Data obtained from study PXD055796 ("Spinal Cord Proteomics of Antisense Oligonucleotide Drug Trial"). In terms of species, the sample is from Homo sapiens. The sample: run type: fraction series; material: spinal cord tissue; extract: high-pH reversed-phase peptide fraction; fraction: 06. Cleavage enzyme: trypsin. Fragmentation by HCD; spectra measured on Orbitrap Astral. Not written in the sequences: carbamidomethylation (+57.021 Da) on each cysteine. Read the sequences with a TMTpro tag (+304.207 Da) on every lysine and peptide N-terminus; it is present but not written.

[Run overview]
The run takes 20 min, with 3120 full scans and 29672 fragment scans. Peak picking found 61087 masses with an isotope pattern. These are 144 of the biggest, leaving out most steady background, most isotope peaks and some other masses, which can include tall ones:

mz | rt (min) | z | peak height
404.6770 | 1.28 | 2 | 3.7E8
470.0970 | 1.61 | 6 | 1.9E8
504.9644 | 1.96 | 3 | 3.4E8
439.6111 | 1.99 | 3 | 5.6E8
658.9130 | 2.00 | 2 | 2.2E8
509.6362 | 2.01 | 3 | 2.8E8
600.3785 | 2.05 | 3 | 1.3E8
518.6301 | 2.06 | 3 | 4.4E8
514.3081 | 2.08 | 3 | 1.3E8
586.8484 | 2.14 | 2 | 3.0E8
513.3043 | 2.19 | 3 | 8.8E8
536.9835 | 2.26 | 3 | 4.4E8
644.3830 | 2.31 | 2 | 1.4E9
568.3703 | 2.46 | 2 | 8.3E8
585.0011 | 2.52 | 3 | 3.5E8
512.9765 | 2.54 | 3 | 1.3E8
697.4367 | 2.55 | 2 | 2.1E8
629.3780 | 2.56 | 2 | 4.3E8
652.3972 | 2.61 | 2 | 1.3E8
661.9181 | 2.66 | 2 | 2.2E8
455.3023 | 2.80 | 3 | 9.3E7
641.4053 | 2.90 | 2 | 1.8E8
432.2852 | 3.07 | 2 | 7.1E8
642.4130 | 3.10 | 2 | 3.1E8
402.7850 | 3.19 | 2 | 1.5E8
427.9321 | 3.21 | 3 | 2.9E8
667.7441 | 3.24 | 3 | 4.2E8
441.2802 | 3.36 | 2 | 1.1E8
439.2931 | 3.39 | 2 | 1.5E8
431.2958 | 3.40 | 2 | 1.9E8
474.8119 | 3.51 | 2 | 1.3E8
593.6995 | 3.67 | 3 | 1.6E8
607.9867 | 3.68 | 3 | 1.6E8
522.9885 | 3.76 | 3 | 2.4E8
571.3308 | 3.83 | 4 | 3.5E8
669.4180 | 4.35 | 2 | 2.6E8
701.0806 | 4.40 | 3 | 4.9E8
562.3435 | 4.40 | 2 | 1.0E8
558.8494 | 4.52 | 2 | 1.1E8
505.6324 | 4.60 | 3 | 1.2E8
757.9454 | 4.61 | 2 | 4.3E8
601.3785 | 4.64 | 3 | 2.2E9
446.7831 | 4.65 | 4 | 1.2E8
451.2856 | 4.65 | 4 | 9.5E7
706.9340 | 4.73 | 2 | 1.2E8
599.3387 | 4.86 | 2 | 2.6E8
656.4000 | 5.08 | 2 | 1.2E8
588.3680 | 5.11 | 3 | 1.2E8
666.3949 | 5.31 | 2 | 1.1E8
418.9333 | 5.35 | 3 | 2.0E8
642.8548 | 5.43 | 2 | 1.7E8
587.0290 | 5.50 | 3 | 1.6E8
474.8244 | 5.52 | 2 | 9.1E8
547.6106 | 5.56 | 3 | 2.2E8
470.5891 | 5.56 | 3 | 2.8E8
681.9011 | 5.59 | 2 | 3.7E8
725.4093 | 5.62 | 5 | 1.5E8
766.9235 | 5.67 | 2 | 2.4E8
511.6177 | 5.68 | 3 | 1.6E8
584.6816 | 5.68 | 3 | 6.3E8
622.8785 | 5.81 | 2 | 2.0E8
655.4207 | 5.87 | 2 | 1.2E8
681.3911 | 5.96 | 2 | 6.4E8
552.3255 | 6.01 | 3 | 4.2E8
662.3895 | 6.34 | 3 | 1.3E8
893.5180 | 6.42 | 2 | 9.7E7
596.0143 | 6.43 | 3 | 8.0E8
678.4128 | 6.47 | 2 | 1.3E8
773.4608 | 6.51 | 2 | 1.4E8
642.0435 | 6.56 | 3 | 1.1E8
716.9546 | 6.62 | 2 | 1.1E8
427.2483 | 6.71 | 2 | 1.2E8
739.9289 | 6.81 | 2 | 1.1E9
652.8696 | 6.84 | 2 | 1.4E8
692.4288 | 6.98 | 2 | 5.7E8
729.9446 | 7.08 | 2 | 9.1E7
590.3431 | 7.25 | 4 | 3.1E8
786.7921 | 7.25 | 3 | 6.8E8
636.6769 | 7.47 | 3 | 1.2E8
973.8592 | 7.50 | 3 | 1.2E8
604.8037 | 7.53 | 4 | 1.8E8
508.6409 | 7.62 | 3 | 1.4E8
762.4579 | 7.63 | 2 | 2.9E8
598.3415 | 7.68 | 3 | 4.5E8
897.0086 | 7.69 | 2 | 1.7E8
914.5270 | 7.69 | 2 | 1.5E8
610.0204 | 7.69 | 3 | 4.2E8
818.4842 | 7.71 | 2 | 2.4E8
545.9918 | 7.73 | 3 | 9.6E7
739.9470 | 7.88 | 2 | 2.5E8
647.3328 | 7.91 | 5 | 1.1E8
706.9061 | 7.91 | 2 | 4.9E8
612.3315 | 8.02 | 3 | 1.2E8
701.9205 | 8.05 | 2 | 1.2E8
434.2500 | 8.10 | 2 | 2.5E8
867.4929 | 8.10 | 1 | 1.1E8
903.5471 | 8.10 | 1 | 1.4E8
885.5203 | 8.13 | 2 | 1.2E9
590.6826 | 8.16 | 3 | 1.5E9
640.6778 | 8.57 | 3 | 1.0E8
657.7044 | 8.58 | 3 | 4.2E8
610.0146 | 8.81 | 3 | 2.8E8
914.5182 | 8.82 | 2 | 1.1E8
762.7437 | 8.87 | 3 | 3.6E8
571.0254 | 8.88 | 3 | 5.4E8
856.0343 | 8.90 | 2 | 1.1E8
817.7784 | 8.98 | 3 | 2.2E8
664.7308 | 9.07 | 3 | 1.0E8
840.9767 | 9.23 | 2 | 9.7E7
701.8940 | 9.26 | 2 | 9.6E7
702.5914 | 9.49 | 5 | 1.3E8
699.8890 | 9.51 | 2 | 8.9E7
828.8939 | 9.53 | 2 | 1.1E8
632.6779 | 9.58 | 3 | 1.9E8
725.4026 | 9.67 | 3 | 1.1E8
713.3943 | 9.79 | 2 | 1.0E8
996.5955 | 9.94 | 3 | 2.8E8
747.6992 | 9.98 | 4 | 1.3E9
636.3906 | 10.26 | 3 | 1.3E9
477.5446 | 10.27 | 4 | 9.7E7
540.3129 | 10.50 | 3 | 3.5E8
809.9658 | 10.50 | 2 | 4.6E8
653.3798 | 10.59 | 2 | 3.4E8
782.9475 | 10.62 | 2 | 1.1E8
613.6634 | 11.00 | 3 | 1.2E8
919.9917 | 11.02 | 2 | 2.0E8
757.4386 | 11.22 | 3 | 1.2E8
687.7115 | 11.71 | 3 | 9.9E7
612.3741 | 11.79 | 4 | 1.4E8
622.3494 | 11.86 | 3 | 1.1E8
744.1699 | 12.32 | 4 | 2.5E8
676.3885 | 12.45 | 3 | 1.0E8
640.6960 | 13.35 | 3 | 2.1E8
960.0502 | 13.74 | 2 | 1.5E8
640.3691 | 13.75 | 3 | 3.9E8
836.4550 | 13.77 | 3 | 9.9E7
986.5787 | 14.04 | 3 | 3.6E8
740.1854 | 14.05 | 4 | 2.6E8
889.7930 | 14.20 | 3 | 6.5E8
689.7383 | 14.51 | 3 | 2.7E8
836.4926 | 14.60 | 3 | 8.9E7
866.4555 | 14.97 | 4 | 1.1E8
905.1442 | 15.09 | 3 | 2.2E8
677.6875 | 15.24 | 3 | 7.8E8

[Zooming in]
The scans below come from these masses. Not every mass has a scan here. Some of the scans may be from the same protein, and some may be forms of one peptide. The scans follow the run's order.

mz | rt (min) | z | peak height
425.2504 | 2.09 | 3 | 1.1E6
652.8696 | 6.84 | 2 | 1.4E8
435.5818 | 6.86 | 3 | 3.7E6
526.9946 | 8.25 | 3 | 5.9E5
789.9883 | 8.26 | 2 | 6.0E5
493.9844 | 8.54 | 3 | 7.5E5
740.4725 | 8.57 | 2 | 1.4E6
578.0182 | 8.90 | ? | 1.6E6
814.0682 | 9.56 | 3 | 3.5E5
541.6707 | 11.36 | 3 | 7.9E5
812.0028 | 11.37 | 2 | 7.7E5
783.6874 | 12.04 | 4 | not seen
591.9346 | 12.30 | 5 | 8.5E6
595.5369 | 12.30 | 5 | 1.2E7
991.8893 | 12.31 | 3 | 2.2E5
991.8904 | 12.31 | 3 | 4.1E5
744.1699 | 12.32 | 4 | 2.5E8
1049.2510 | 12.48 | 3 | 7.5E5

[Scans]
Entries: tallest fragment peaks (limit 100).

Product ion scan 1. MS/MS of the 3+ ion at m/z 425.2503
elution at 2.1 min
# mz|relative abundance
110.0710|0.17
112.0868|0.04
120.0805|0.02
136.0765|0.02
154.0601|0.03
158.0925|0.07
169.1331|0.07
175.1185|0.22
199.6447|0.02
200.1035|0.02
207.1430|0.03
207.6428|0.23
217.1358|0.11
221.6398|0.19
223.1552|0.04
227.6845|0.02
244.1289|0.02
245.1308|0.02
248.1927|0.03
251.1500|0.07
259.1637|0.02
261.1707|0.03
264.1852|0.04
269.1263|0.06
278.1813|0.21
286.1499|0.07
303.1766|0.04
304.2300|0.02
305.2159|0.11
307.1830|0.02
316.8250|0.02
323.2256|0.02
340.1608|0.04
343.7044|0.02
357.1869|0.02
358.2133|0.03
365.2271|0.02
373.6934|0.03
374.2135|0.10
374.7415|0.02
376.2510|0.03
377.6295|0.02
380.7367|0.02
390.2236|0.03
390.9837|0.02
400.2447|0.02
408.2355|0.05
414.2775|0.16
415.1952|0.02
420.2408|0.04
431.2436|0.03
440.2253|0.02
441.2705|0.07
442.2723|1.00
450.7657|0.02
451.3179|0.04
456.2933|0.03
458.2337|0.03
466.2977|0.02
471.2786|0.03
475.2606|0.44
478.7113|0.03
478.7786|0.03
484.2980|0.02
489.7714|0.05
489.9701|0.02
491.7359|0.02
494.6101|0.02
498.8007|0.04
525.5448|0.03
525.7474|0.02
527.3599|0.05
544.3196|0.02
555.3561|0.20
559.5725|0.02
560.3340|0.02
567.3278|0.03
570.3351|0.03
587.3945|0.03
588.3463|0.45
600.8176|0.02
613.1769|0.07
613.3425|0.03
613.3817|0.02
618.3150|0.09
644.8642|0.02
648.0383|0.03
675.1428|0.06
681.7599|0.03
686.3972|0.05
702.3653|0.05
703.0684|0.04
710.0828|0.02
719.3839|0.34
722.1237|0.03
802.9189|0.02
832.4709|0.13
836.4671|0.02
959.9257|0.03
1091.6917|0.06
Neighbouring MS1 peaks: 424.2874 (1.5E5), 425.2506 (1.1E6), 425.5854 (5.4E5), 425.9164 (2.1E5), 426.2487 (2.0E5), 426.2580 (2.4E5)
Assignments: 175.12 [y1 +R], 303.18 [y2 +Q], 374.21 [y3 +A], 475.26 [y4 +T], 588.35 [y5 +I], 719.38 [y6 +M], 832.47 [y7 +L], 442.27 [b1 +H], 221.64 [b1(2+)], 555.36 [b2 +L], 278.18 [b2(2+)], 686.40 [b3 +M], 343.70 [b3(2+)], 400.24 [b4(2+) +I], 450.77 [b5(2+) +T], 158.09 [y1-NH3], 286.15 [y2-NH3], 357.19 [y3-NH3], 458.23 [y4-NH3], 570.34 [y5-H2O], 702.37 [y6-NH3], 414.28 [a1], 527.36 [a2], 200.10 [internal AQ], 217.14 [internal LM-CO], 245.13 [internal LM], 358.21 [internal LMI], 110.07 [imm. H], 112.09 [imm. R-NH3], 305.22 [cleaved tag]
ID: HLMITAQR (prob. 0.99)
Source protein: Intermembrane lipid transfer protein VPS13D (VPS13D, Q5THJ4)

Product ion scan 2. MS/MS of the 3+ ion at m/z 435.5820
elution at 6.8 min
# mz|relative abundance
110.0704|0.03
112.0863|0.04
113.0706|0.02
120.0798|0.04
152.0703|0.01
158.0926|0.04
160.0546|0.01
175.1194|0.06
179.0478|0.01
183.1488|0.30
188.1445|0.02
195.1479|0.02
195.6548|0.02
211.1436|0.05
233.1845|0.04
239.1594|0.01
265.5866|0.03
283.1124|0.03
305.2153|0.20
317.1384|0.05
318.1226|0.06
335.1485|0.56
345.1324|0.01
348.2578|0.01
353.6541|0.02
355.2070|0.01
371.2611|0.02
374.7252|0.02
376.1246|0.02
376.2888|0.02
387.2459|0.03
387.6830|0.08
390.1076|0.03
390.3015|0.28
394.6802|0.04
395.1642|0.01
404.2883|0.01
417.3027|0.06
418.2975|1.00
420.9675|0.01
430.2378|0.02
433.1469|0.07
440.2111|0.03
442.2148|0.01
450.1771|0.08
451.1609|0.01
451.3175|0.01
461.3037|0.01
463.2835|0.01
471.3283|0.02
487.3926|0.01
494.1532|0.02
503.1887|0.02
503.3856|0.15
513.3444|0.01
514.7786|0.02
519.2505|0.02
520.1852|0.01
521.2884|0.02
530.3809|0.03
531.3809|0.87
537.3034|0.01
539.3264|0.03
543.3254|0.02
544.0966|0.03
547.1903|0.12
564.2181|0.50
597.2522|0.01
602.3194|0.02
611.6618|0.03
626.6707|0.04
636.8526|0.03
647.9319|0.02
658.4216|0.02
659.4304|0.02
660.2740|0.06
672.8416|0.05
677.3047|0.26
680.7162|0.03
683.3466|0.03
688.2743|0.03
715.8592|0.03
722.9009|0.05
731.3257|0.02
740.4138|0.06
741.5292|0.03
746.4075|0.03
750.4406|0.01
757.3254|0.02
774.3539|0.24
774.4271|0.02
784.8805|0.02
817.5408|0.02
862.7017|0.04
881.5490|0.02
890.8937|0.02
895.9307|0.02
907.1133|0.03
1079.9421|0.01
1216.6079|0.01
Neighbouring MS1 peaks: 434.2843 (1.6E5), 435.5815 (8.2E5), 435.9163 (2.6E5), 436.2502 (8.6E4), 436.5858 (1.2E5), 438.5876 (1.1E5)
Assignments: 175.12 [y1 +R], 335.15 [y2 +C], 450.18 [y3 +D], 564.22 [y4 +N], 677.30 [y5 +L], 774.35 [y6 +P], 387.68 [y6(2+)], 418.30 [b1 +L], 531.38 [b2 +L], 741.53 [b4 +PL], 158.09 [y1-NH3], 317.14 [y2-H2O], 318.12 [y2-NH3], 433.15 [y3-NH3], 547.19 [y4-NH3], 660.27 [y5-NH3], 757.33 [y6-NH3], 390.30 [a1], 503.39 [a2], 183.15 [internal LP-CO], 211.14 [internal LP], 390.11 [internal NDC], 440.21 [internal PLND], 503.19 [internal LNDC], 112.09 [imm. R-NH3], 305.22 [cleaved tag]
ID: LLPLNDCR (prob. 0.99)
Source protein: Cofilin-2 (CFL2, Q9Y281)

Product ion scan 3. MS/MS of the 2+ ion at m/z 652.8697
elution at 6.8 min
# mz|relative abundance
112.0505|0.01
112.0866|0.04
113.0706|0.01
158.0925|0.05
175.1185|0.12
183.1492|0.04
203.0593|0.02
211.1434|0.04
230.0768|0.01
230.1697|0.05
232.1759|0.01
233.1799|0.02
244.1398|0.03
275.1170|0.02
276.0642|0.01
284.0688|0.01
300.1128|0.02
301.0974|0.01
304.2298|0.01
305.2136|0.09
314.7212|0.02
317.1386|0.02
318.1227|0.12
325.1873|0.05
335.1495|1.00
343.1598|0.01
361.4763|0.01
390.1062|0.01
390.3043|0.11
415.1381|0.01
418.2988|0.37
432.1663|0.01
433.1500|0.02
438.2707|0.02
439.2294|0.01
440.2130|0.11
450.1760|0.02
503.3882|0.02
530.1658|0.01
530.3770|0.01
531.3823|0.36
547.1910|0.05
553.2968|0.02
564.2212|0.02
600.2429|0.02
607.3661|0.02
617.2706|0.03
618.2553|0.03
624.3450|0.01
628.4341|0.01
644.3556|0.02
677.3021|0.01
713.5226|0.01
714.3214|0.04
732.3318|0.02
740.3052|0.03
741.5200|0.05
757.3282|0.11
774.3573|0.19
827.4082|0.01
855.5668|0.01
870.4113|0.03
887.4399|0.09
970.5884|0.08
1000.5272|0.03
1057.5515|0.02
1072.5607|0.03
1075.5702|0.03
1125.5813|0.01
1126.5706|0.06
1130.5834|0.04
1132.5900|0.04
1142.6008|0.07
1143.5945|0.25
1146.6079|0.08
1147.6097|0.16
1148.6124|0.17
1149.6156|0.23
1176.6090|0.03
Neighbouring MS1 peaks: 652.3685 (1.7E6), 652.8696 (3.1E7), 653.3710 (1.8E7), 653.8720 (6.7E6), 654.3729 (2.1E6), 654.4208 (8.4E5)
The same neutral mass as scan 2, in a different charge state and at about the same time. Shared peaks include scan 2's b2, b4, y1, y2, y3, y4, y5 and y6.
Assignments: 175.12 [y1 +R], 335.15 [y2 +C], 450.18 [y3 +D], 564.22 [y4 +N], 677.30 [y5 +L], 774.36 [y6 +P], 887.44 [y7 +L], 418.30 [b1 +L], 531.38 [b2 +L], 628.43 [b3 +P], 741.52 [b4 +L], 855.57 [b5 +N], 970.59 [b6 +D], 158.09 [y1-NH3], 317.14 [y2-H2O], 318.12 [y2-NH3], 432.17 [y3-H2O], 433.15 [y3-NH3], 547.19 [y4-NH3], 757.33 [y6-NH3], 870.41 [y7-NH3], 390.30 [a1], 503.39 [a2], 713.52 [a4], 644.36 [parent-NH3(2+)], 183.15 [internal LP-CO], 211.14 [internal LP], 230.08 [internal ND], 276.06 [internal DC], 325.19 [internal PLN], 343.16 [internal LND], 390.11 [internal NDC], 438.27 [internal LPLN], 440.21 [internal PLND], 600.24 [internal PLNDC], 112.09 [imm. R-NH3], 305.21 [cleaved tag]
ID: LLPLNDCR (prob. 0.99)
Source protein: Cofilin-2 (CFL2, Q9Y281)

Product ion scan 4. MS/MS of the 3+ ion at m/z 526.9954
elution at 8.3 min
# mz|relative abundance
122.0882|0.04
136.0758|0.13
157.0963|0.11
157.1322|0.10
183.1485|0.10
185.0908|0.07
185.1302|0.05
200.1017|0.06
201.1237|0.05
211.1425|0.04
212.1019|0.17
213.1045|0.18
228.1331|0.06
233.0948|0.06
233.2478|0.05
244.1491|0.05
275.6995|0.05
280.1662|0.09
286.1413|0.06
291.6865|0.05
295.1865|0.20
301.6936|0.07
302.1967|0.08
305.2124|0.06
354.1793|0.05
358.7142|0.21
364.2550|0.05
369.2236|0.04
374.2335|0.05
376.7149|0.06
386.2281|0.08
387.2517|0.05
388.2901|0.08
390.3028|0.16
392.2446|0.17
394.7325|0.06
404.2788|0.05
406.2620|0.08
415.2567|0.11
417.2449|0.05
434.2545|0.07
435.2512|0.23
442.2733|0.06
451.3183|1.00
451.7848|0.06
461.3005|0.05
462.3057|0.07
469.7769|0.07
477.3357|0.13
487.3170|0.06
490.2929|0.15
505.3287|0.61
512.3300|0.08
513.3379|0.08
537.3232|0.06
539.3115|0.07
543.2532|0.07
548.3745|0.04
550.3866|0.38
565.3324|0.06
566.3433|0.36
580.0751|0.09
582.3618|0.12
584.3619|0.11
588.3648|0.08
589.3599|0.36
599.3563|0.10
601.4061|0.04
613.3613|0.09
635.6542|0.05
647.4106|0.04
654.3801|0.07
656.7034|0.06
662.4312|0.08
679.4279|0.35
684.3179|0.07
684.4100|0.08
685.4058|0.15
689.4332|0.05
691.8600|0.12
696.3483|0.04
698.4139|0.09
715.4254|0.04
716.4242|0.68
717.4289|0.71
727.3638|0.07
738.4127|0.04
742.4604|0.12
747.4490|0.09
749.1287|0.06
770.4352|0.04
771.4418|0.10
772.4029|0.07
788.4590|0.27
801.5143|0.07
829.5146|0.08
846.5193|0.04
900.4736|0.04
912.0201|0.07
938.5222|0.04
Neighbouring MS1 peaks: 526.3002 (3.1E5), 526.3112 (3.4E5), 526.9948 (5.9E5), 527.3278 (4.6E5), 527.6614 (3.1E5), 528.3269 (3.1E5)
Assignments: 451.32 [y1 +K], 550.39 [y2 +V], 275.70 [y2(2+)], 679.43 [y3 +E], 392.24 [b1 +S], 505.33 [b2 +I], 716.42 [b4 +PN], 829.51 [b5 +L], 846.52 [y5-NH3], 487.32 [b2-H2O], 698.41 [b4-H2O], 477.34 [a2], 801.51 [a5], 305.21 [cleaved tag]
ID: SIPNLAEVK (prob. 0.99)
Source protein: Protein deacetylase HDAC6 (HDAC6, Q9UBN7)

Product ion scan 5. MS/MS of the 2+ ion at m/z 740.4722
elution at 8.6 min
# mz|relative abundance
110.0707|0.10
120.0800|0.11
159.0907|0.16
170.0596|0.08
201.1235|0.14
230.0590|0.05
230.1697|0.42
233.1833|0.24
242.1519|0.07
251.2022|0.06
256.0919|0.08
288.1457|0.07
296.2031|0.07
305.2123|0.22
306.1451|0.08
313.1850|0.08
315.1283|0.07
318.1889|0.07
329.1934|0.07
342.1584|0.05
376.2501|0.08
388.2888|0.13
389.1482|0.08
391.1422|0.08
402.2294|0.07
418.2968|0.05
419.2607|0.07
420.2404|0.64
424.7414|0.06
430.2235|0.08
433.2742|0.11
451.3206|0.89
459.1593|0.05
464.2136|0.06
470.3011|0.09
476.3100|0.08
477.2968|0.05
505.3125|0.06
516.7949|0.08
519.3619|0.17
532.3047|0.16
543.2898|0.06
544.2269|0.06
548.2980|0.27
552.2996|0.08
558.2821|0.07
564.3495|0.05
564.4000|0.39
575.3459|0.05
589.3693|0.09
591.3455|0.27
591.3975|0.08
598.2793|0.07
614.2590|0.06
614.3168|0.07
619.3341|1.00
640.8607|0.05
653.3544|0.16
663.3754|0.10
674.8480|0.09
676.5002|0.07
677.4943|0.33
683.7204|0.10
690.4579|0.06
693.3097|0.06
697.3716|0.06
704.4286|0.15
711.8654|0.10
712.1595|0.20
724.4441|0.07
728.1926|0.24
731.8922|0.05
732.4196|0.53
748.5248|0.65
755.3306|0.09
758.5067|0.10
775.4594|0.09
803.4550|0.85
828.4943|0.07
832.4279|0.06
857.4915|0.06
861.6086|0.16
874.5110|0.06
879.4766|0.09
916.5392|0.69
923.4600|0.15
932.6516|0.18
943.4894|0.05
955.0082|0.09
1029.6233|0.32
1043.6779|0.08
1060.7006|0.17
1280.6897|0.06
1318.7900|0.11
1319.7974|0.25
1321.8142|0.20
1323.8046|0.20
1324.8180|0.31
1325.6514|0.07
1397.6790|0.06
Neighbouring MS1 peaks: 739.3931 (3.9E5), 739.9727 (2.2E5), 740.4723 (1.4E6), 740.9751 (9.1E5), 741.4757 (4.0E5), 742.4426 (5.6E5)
Assignments: 451.32 [y1 +K], 564.40 [y2 +L], 677.49 [y3 +L], 748.52 [y4 +A], 861.61 [y5 +I], 932.65 [y6 +A], 1060.70 [y7 +Q], 420.24 [b1 +D], 548.30 [b2 +Q], 619.33 [b3 +A], 732.42 [b4 +I], 803.46 [b5 +A], 916.54 [b6 +L], 1029.62 [b7 +L], 1043.68 [y7-NH3], 591.35 [a3], 704.43 [a4], 775.46 [a5], 313.19 [internal QAI], 305.21 [cleaved tag]
ID: DQAIALLK (prob. 0.99)
Source protein: Tensin-2 (TNS2, Q63HR2)

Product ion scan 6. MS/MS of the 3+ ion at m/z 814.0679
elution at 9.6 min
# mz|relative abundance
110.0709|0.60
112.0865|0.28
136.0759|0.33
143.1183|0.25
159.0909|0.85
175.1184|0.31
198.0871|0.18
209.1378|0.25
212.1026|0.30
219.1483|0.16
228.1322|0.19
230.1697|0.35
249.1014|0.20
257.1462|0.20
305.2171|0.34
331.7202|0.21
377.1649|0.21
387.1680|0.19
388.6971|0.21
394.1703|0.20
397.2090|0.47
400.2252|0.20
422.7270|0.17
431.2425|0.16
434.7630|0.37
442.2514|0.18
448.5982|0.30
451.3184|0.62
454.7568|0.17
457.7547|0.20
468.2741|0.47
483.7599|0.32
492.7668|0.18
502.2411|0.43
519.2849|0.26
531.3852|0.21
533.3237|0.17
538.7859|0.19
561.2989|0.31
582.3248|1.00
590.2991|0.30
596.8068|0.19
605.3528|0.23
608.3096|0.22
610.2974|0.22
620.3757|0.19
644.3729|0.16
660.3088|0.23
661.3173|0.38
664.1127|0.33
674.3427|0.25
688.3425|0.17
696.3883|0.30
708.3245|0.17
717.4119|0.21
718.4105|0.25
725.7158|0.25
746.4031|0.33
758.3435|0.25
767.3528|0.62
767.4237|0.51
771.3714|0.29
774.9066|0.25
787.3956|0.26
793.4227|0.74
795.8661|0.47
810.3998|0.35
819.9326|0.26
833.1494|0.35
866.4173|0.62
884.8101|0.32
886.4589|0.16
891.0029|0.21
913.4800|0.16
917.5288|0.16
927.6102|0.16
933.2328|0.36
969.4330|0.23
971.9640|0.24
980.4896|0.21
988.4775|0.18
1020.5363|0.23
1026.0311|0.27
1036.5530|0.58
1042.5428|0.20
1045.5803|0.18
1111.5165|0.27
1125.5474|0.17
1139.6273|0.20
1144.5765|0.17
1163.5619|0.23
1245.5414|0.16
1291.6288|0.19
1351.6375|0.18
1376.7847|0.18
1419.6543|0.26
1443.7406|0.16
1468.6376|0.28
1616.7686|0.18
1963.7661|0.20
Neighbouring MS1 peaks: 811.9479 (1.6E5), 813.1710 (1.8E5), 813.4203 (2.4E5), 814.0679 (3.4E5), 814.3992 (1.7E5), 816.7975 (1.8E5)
Assignments: 175.12 [y1 +R], 767.35 [y6], 866.42 [y7 +V], 502.24 [y8(2+) +H], 1419.65 [y11 +TWE], 468.27 [b1 +Y], 582.32 [b2 +N], 793.42 [b4 +PN], 1020.54 [b6 +LN], 787.40 [b10(2+)], 590.30 [y5-NH3], 758.34 [y12-H2O(2+)], 110.07 [imm. H], 112.09 [imm. R-NH3], 136.08 [imm. Y], 159.09 [imm. W]
ID: YNPNLNTWEHVCSLMTR with an M+1 precursor (prob. 0.99)
Source protein: Kelch-like protein 11 (KLHL11, Q9NVR0)

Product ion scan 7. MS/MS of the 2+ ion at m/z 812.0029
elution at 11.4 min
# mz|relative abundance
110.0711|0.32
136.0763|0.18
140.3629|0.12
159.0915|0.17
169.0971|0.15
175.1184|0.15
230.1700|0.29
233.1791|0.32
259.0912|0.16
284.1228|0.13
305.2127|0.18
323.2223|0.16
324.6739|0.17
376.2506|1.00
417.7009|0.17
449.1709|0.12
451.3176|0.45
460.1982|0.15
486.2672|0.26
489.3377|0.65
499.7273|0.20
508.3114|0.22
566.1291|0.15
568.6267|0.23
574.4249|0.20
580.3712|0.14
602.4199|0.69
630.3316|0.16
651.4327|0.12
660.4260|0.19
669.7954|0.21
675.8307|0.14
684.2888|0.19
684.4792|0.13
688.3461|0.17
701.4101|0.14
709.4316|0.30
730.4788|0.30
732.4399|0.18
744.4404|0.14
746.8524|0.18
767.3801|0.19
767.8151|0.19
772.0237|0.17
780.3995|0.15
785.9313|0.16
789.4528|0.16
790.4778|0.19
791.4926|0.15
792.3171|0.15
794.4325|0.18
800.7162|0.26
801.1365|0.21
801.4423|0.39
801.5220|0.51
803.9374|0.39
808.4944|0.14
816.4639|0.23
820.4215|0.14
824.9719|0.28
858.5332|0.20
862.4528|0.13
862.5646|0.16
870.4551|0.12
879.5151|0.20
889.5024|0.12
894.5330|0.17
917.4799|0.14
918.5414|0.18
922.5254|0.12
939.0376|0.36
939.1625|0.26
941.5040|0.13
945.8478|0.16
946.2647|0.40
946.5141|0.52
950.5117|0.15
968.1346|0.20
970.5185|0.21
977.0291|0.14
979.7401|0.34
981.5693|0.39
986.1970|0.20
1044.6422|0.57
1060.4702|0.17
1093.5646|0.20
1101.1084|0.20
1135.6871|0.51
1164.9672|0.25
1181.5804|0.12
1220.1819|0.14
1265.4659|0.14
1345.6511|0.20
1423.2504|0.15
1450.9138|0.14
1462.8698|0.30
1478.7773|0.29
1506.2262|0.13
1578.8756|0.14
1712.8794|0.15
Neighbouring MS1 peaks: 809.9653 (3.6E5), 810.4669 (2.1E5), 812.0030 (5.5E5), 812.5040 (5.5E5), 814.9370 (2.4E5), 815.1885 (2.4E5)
Assignments: 451.32 [y1 +K], 580.37 [y2 +E], 376.25 [b1 +A], 489.34 [b2 +L], 602.42 [b3 +L], 730.48 [b4 +Q], 801.52 [b5 +A], 574.42 [a3], 305.21 [cleaved tag]
ID: ALLQALEEK (prob. 0.99)
Source protein: Intermembrane lipid transfer protein VPS13D (VPS13D, Q5THJ4)

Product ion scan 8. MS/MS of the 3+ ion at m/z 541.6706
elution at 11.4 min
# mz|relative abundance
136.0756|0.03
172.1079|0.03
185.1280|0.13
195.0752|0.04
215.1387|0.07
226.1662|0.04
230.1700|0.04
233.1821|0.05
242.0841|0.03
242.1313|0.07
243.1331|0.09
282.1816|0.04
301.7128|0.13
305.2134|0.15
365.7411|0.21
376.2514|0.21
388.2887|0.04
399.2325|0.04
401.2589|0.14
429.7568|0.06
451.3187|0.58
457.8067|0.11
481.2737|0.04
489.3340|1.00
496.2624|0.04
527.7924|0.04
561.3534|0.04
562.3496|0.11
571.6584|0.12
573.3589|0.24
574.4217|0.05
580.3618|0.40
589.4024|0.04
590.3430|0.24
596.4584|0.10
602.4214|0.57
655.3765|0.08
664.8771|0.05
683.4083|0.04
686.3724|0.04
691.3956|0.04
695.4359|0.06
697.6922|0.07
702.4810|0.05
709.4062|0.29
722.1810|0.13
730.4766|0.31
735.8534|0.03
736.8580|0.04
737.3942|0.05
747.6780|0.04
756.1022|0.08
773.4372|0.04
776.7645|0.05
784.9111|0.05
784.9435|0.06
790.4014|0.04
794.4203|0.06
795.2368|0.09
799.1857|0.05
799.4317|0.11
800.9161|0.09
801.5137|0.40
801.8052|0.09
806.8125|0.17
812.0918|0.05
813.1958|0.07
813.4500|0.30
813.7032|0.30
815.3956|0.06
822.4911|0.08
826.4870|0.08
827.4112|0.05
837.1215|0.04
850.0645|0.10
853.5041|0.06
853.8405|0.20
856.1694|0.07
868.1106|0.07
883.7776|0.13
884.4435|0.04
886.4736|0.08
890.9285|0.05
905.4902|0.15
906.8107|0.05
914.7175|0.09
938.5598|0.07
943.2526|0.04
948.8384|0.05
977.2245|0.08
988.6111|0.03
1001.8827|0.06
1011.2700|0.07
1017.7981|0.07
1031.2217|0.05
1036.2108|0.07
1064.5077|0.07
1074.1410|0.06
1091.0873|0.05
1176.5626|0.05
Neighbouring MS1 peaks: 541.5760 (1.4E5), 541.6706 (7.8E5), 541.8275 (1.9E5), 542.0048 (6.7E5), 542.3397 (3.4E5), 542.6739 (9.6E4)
Same neutral mass as scan 7, in a different charge state and at about the same time. The peaks in common include that scan's b1, b2, b3, b4, b5, y1 and y2.
Assignments: 451.32 [y1 +K], 226.17 [y1(2+)], 580.36 [y2 +E], 709.41 [y3 +E], 822.49 [y4 +L], 376.25 [b1 +A], 489.33 [b2 +L], 602.42 [b3 +L], 730.48 [b4 +Q], 801.51 [b5 +A], 562.35 [y2-H2O], 691.40 [y3-H2O], 574.42 [a3], 702.48 [a4], 305.21 [cleaved tag]
ID: ALLQALEEK (prob. 0.99)
Source protein: Intermembrane lipid transfer protein VPS13D (VPS13D, Q5THJ4)

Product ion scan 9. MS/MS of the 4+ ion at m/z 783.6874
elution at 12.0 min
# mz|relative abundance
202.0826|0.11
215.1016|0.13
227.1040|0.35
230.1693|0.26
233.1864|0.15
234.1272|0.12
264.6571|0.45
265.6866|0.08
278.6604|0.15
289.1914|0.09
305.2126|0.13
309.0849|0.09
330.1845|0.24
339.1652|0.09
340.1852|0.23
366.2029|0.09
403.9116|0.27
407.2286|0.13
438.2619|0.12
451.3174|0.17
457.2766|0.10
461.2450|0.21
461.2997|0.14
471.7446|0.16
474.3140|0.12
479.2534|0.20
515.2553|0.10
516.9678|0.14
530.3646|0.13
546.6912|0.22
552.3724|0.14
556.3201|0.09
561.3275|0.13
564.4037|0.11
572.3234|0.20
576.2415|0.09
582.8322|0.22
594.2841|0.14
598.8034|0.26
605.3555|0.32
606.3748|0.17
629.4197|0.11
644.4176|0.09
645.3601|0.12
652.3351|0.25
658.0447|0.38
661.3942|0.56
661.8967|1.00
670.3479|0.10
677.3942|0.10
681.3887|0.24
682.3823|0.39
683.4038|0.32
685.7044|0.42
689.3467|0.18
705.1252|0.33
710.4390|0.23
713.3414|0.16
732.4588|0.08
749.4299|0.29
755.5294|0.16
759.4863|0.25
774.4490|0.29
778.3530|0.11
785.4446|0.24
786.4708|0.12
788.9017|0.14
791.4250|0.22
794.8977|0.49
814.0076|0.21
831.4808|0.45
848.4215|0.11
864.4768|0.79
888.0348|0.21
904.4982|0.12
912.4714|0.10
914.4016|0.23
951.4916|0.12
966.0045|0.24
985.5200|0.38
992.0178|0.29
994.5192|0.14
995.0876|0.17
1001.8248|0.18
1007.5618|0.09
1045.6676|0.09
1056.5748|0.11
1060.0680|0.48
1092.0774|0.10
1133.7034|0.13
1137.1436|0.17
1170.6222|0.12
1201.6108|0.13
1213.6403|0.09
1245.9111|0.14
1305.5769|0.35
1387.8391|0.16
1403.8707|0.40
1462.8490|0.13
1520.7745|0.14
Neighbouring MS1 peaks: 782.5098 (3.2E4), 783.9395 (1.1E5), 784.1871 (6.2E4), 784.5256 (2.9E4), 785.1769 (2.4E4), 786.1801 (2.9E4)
Assignments: 451.32 [y1 +K], 552.37 [y2 +T], 683.40 [y3 +M], 912.47 [y5 +DN], 605.36 [b6(2+)], 661.90 [b7(2+) +I], 831.48 [b10(2+) +PEL], 888.03 [b11(2+) +L], 994.52 [y6-NH3], 848.42 [y13-NH3(2+)], 305.21 [cleaved tag]
ID: GQTEGKIPELLASGMVDNMTK (prob. 0.90)
Source protein: Leukocyte elastase inhibitor (SERPINB1, P30740)

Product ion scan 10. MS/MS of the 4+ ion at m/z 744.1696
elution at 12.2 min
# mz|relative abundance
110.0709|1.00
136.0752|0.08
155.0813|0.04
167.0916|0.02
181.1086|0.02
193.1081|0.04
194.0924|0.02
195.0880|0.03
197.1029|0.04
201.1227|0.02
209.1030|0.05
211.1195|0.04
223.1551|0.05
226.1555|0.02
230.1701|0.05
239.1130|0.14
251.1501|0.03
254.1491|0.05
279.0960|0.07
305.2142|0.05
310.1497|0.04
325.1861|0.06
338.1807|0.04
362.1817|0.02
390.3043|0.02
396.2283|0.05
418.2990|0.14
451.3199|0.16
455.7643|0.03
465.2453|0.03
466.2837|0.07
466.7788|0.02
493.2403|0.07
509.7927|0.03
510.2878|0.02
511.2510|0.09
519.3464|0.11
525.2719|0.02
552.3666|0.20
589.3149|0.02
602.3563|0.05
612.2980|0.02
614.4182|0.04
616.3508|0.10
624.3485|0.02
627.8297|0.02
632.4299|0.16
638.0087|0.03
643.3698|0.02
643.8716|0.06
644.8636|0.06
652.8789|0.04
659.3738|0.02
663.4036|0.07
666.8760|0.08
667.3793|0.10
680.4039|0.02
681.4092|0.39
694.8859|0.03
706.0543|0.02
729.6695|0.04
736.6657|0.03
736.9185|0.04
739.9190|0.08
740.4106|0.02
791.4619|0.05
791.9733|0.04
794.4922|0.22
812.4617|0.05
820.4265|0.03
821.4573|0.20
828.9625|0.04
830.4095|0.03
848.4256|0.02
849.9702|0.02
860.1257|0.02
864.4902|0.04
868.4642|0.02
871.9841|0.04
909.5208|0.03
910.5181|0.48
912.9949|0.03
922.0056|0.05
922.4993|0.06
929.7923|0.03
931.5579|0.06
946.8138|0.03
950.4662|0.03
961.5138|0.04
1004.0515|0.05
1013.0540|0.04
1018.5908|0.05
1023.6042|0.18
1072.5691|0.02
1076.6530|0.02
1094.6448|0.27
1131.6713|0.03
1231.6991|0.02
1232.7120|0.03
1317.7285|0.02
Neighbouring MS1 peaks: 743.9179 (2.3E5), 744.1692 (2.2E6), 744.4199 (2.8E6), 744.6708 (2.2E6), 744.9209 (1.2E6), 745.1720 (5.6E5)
Assignments: 451.32 [y1 +K], 552.37 [y2 +T], 681.41 [y3 +E], 794.49 [y4 +I], 931.56 [y5 +H], 466.28 [y5(2+)], 1018.59 [y6 +S], 509.79 [y6(2+)], 1131.67 [y7 +L], 1317.73 [y9 +AD], 659.37 [y9(2+)], 694.89 [y10(2+) +A], 821.46 [y13(2+) +PGV], 871.98 [y14(2+) +T], 418.30 [b1 +L], 519.35 [b2 +T], 632.43 [b3 +L], 910.52 [b5 +YD], 1023.60 [b6 +I], 1094.64 [b7 +A], 1231.70 [b8 +H], 616.35 [b8(2+)], 666.88 [b9(2+) +T], 828.96 [b13(2+)], 864.49 [b14(2+) +A], 922.01 [b15(2+) +D], 663.40 [y3-H2O], 812.46 [y13-H2O(2+)], 614.42 [b3-H2O], 912.99 [b15-H2O(2+)], 1013.05 [b17-H2O(2+)], 390.30 [a1], 739.92 [parent-NH3(4+)], 155.08 [internal PG], 181.11 [internal AH-CO], 201.12 [internal LS], 209.10 [internal AH], 211.12 [internal HT-CO], 223.16 [internal HI-CO], 239.11 [internal HT], 251.15 [internal HI], 254.15 [internal PGV], 279.10 [internal YD], 310.15 [internal AHT], 325.19 [internal PGVA], 338.18 [internal LSH], 511.25 [internal PGVAAD], 110.07 [imm. H], 136.08 [imm. Y], 305.21 [cleaved tag], 667.38 [b9(2+) isotope], 922.50 [b15(2+) isotope], 1232.71 [b8 isotope]
ID: LTLYDIAHTPGVAADLSHIETK (prob. 0.99)
Source protein: Malate dehydrogenase, mitochondrial (MDH2, P40926)

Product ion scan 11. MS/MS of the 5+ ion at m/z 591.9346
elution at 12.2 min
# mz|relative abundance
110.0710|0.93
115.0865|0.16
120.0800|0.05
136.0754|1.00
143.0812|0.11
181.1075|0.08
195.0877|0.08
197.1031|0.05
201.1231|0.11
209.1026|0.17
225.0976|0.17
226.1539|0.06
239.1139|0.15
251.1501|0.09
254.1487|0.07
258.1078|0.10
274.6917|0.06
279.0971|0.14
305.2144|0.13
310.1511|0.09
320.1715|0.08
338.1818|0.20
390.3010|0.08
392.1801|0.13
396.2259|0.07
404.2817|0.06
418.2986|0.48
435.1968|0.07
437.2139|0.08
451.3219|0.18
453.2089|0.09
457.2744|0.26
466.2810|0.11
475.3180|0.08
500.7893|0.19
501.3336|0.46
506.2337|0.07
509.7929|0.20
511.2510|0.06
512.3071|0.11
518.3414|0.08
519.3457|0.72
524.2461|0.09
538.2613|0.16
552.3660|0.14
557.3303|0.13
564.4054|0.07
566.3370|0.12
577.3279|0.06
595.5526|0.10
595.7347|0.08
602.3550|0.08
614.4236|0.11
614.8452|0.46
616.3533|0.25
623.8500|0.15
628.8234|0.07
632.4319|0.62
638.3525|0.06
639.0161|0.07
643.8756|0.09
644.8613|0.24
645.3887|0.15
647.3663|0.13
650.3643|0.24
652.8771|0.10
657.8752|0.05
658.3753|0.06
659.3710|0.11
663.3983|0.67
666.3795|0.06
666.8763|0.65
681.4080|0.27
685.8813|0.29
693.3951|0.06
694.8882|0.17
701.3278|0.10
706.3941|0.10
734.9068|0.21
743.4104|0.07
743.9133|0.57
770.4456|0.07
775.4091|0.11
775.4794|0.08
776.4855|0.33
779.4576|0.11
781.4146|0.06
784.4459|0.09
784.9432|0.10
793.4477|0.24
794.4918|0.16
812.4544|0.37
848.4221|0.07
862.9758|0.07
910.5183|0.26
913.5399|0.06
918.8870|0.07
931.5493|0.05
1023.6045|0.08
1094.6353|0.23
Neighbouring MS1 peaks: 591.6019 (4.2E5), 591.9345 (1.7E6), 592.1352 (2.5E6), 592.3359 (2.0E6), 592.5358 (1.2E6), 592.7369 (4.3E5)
Assignments: none made
ID: not identified

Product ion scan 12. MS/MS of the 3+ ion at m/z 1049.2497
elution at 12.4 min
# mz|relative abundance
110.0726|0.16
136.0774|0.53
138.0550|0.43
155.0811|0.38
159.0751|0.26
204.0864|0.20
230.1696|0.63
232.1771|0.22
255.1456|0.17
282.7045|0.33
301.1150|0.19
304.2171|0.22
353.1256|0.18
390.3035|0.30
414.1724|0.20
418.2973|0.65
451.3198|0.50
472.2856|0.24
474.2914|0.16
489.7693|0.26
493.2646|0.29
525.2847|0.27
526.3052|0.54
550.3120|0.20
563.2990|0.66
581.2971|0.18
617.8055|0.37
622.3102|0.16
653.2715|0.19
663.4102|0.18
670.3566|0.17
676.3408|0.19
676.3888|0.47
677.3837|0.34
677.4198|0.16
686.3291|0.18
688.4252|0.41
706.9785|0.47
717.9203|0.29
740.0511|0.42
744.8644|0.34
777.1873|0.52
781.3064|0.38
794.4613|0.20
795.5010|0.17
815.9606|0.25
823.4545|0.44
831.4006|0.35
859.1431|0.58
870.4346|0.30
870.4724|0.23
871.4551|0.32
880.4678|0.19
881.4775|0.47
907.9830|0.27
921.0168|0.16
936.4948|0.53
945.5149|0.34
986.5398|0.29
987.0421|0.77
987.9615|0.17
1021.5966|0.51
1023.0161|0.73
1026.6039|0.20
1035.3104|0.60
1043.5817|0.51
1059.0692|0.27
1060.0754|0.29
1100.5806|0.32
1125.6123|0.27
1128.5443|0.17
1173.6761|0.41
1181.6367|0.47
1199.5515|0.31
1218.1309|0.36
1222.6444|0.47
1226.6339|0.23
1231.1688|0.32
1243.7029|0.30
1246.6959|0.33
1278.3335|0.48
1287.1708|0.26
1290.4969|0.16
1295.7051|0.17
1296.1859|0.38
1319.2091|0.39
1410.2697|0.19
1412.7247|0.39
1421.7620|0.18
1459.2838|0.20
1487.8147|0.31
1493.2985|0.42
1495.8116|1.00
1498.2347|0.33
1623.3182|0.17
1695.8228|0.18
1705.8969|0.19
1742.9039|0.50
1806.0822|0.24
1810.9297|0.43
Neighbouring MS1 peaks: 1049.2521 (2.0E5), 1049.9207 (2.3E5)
Assignments: 472.29 [y4], 1026.60 [y9], 871.46 [y15(2+)], 1231.17 [y18(2+) +WTK], 1295.71 [y19(2+) +E], 418.30 [b1 +L], 870.47 [b4 +HEW], 986.54 [b11(2+)], 1060.08 [b12(2+) +F], 255.15 [y2-NH3], 1222.64 [y18-NH3(2+)], 1287.17 [y19-NH3(2+)], 390.30 [a1], 110.07 [imm. H], 987.04 [b11(2+) isotope]
ID: LHEWTKPENLDFIEVNVSLPR with an M+1 precursor (prob. 0.80); anything else (prob. 0.20)
Source protein: Leukocyte elastase inhibitor (SERPINB1, P30740), if the peptide is right

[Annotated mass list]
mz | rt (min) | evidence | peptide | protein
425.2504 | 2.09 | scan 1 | HLMITAQR | VPS13D
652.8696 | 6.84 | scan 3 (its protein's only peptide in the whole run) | LLPLNDCR | CFL2 (rests on one peptide)
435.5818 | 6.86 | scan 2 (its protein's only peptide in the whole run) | LLPLNDCR | CFL2 (rests on one peptide)
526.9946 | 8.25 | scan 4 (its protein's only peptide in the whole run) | SIPNLAEVK | HDAC6 (rests on one peptide)
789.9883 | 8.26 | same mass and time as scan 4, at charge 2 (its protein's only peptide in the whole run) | SIPNLAEVK | HDAC6 (rests on one peptide)
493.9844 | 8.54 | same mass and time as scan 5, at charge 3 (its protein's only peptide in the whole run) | DQAIALLK | TNS2 (rests on one peptide)
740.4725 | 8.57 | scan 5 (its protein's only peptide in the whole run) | DQAIALLK | TNS2 (rests on one peptide)
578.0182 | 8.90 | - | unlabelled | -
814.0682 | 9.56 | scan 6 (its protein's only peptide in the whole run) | YNPNLNTWEHVCSLMTR with an M+1 precursor | KLHL11 (rests on one peptide)
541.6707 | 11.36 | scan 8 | ALLQALEEK | VPS13D
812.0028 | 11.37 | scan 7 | ALLQALEEK | VPS13D
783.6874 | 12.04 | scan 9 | GQTEGKIPELLASGMVDNMTK | SERPINB1
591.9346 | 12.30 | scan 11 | unlabelled | -
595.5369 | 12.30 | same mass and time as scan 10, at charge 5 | LTLYDIAHTPGVAADLSHIETK | MDH2
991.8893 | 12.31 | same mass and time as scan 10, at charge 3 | LTLYDIAHTPGVAADLSHIETK | MDH2
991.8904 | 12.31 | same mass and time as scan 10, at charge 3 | LTLYDIAHTPGVAADLSHIETK | MDH2
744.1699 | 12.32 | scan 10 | LTLYDIAHTPGVAADLSHIETK | MDH2
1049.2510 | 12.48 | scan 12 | LHEWTKPENLDFIEVNVSLPR with an M+1 precursor (uncertain) | SERPINB1, if the peptide is right

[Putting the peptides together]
- Scans 1, 7 and 8: 2 peptides of Intermembrane lipid transfer protein VPS13D (VPS13D, Q5THJ4). These scans cover residues 112-120 and 3929-3936 of its 4388 residues.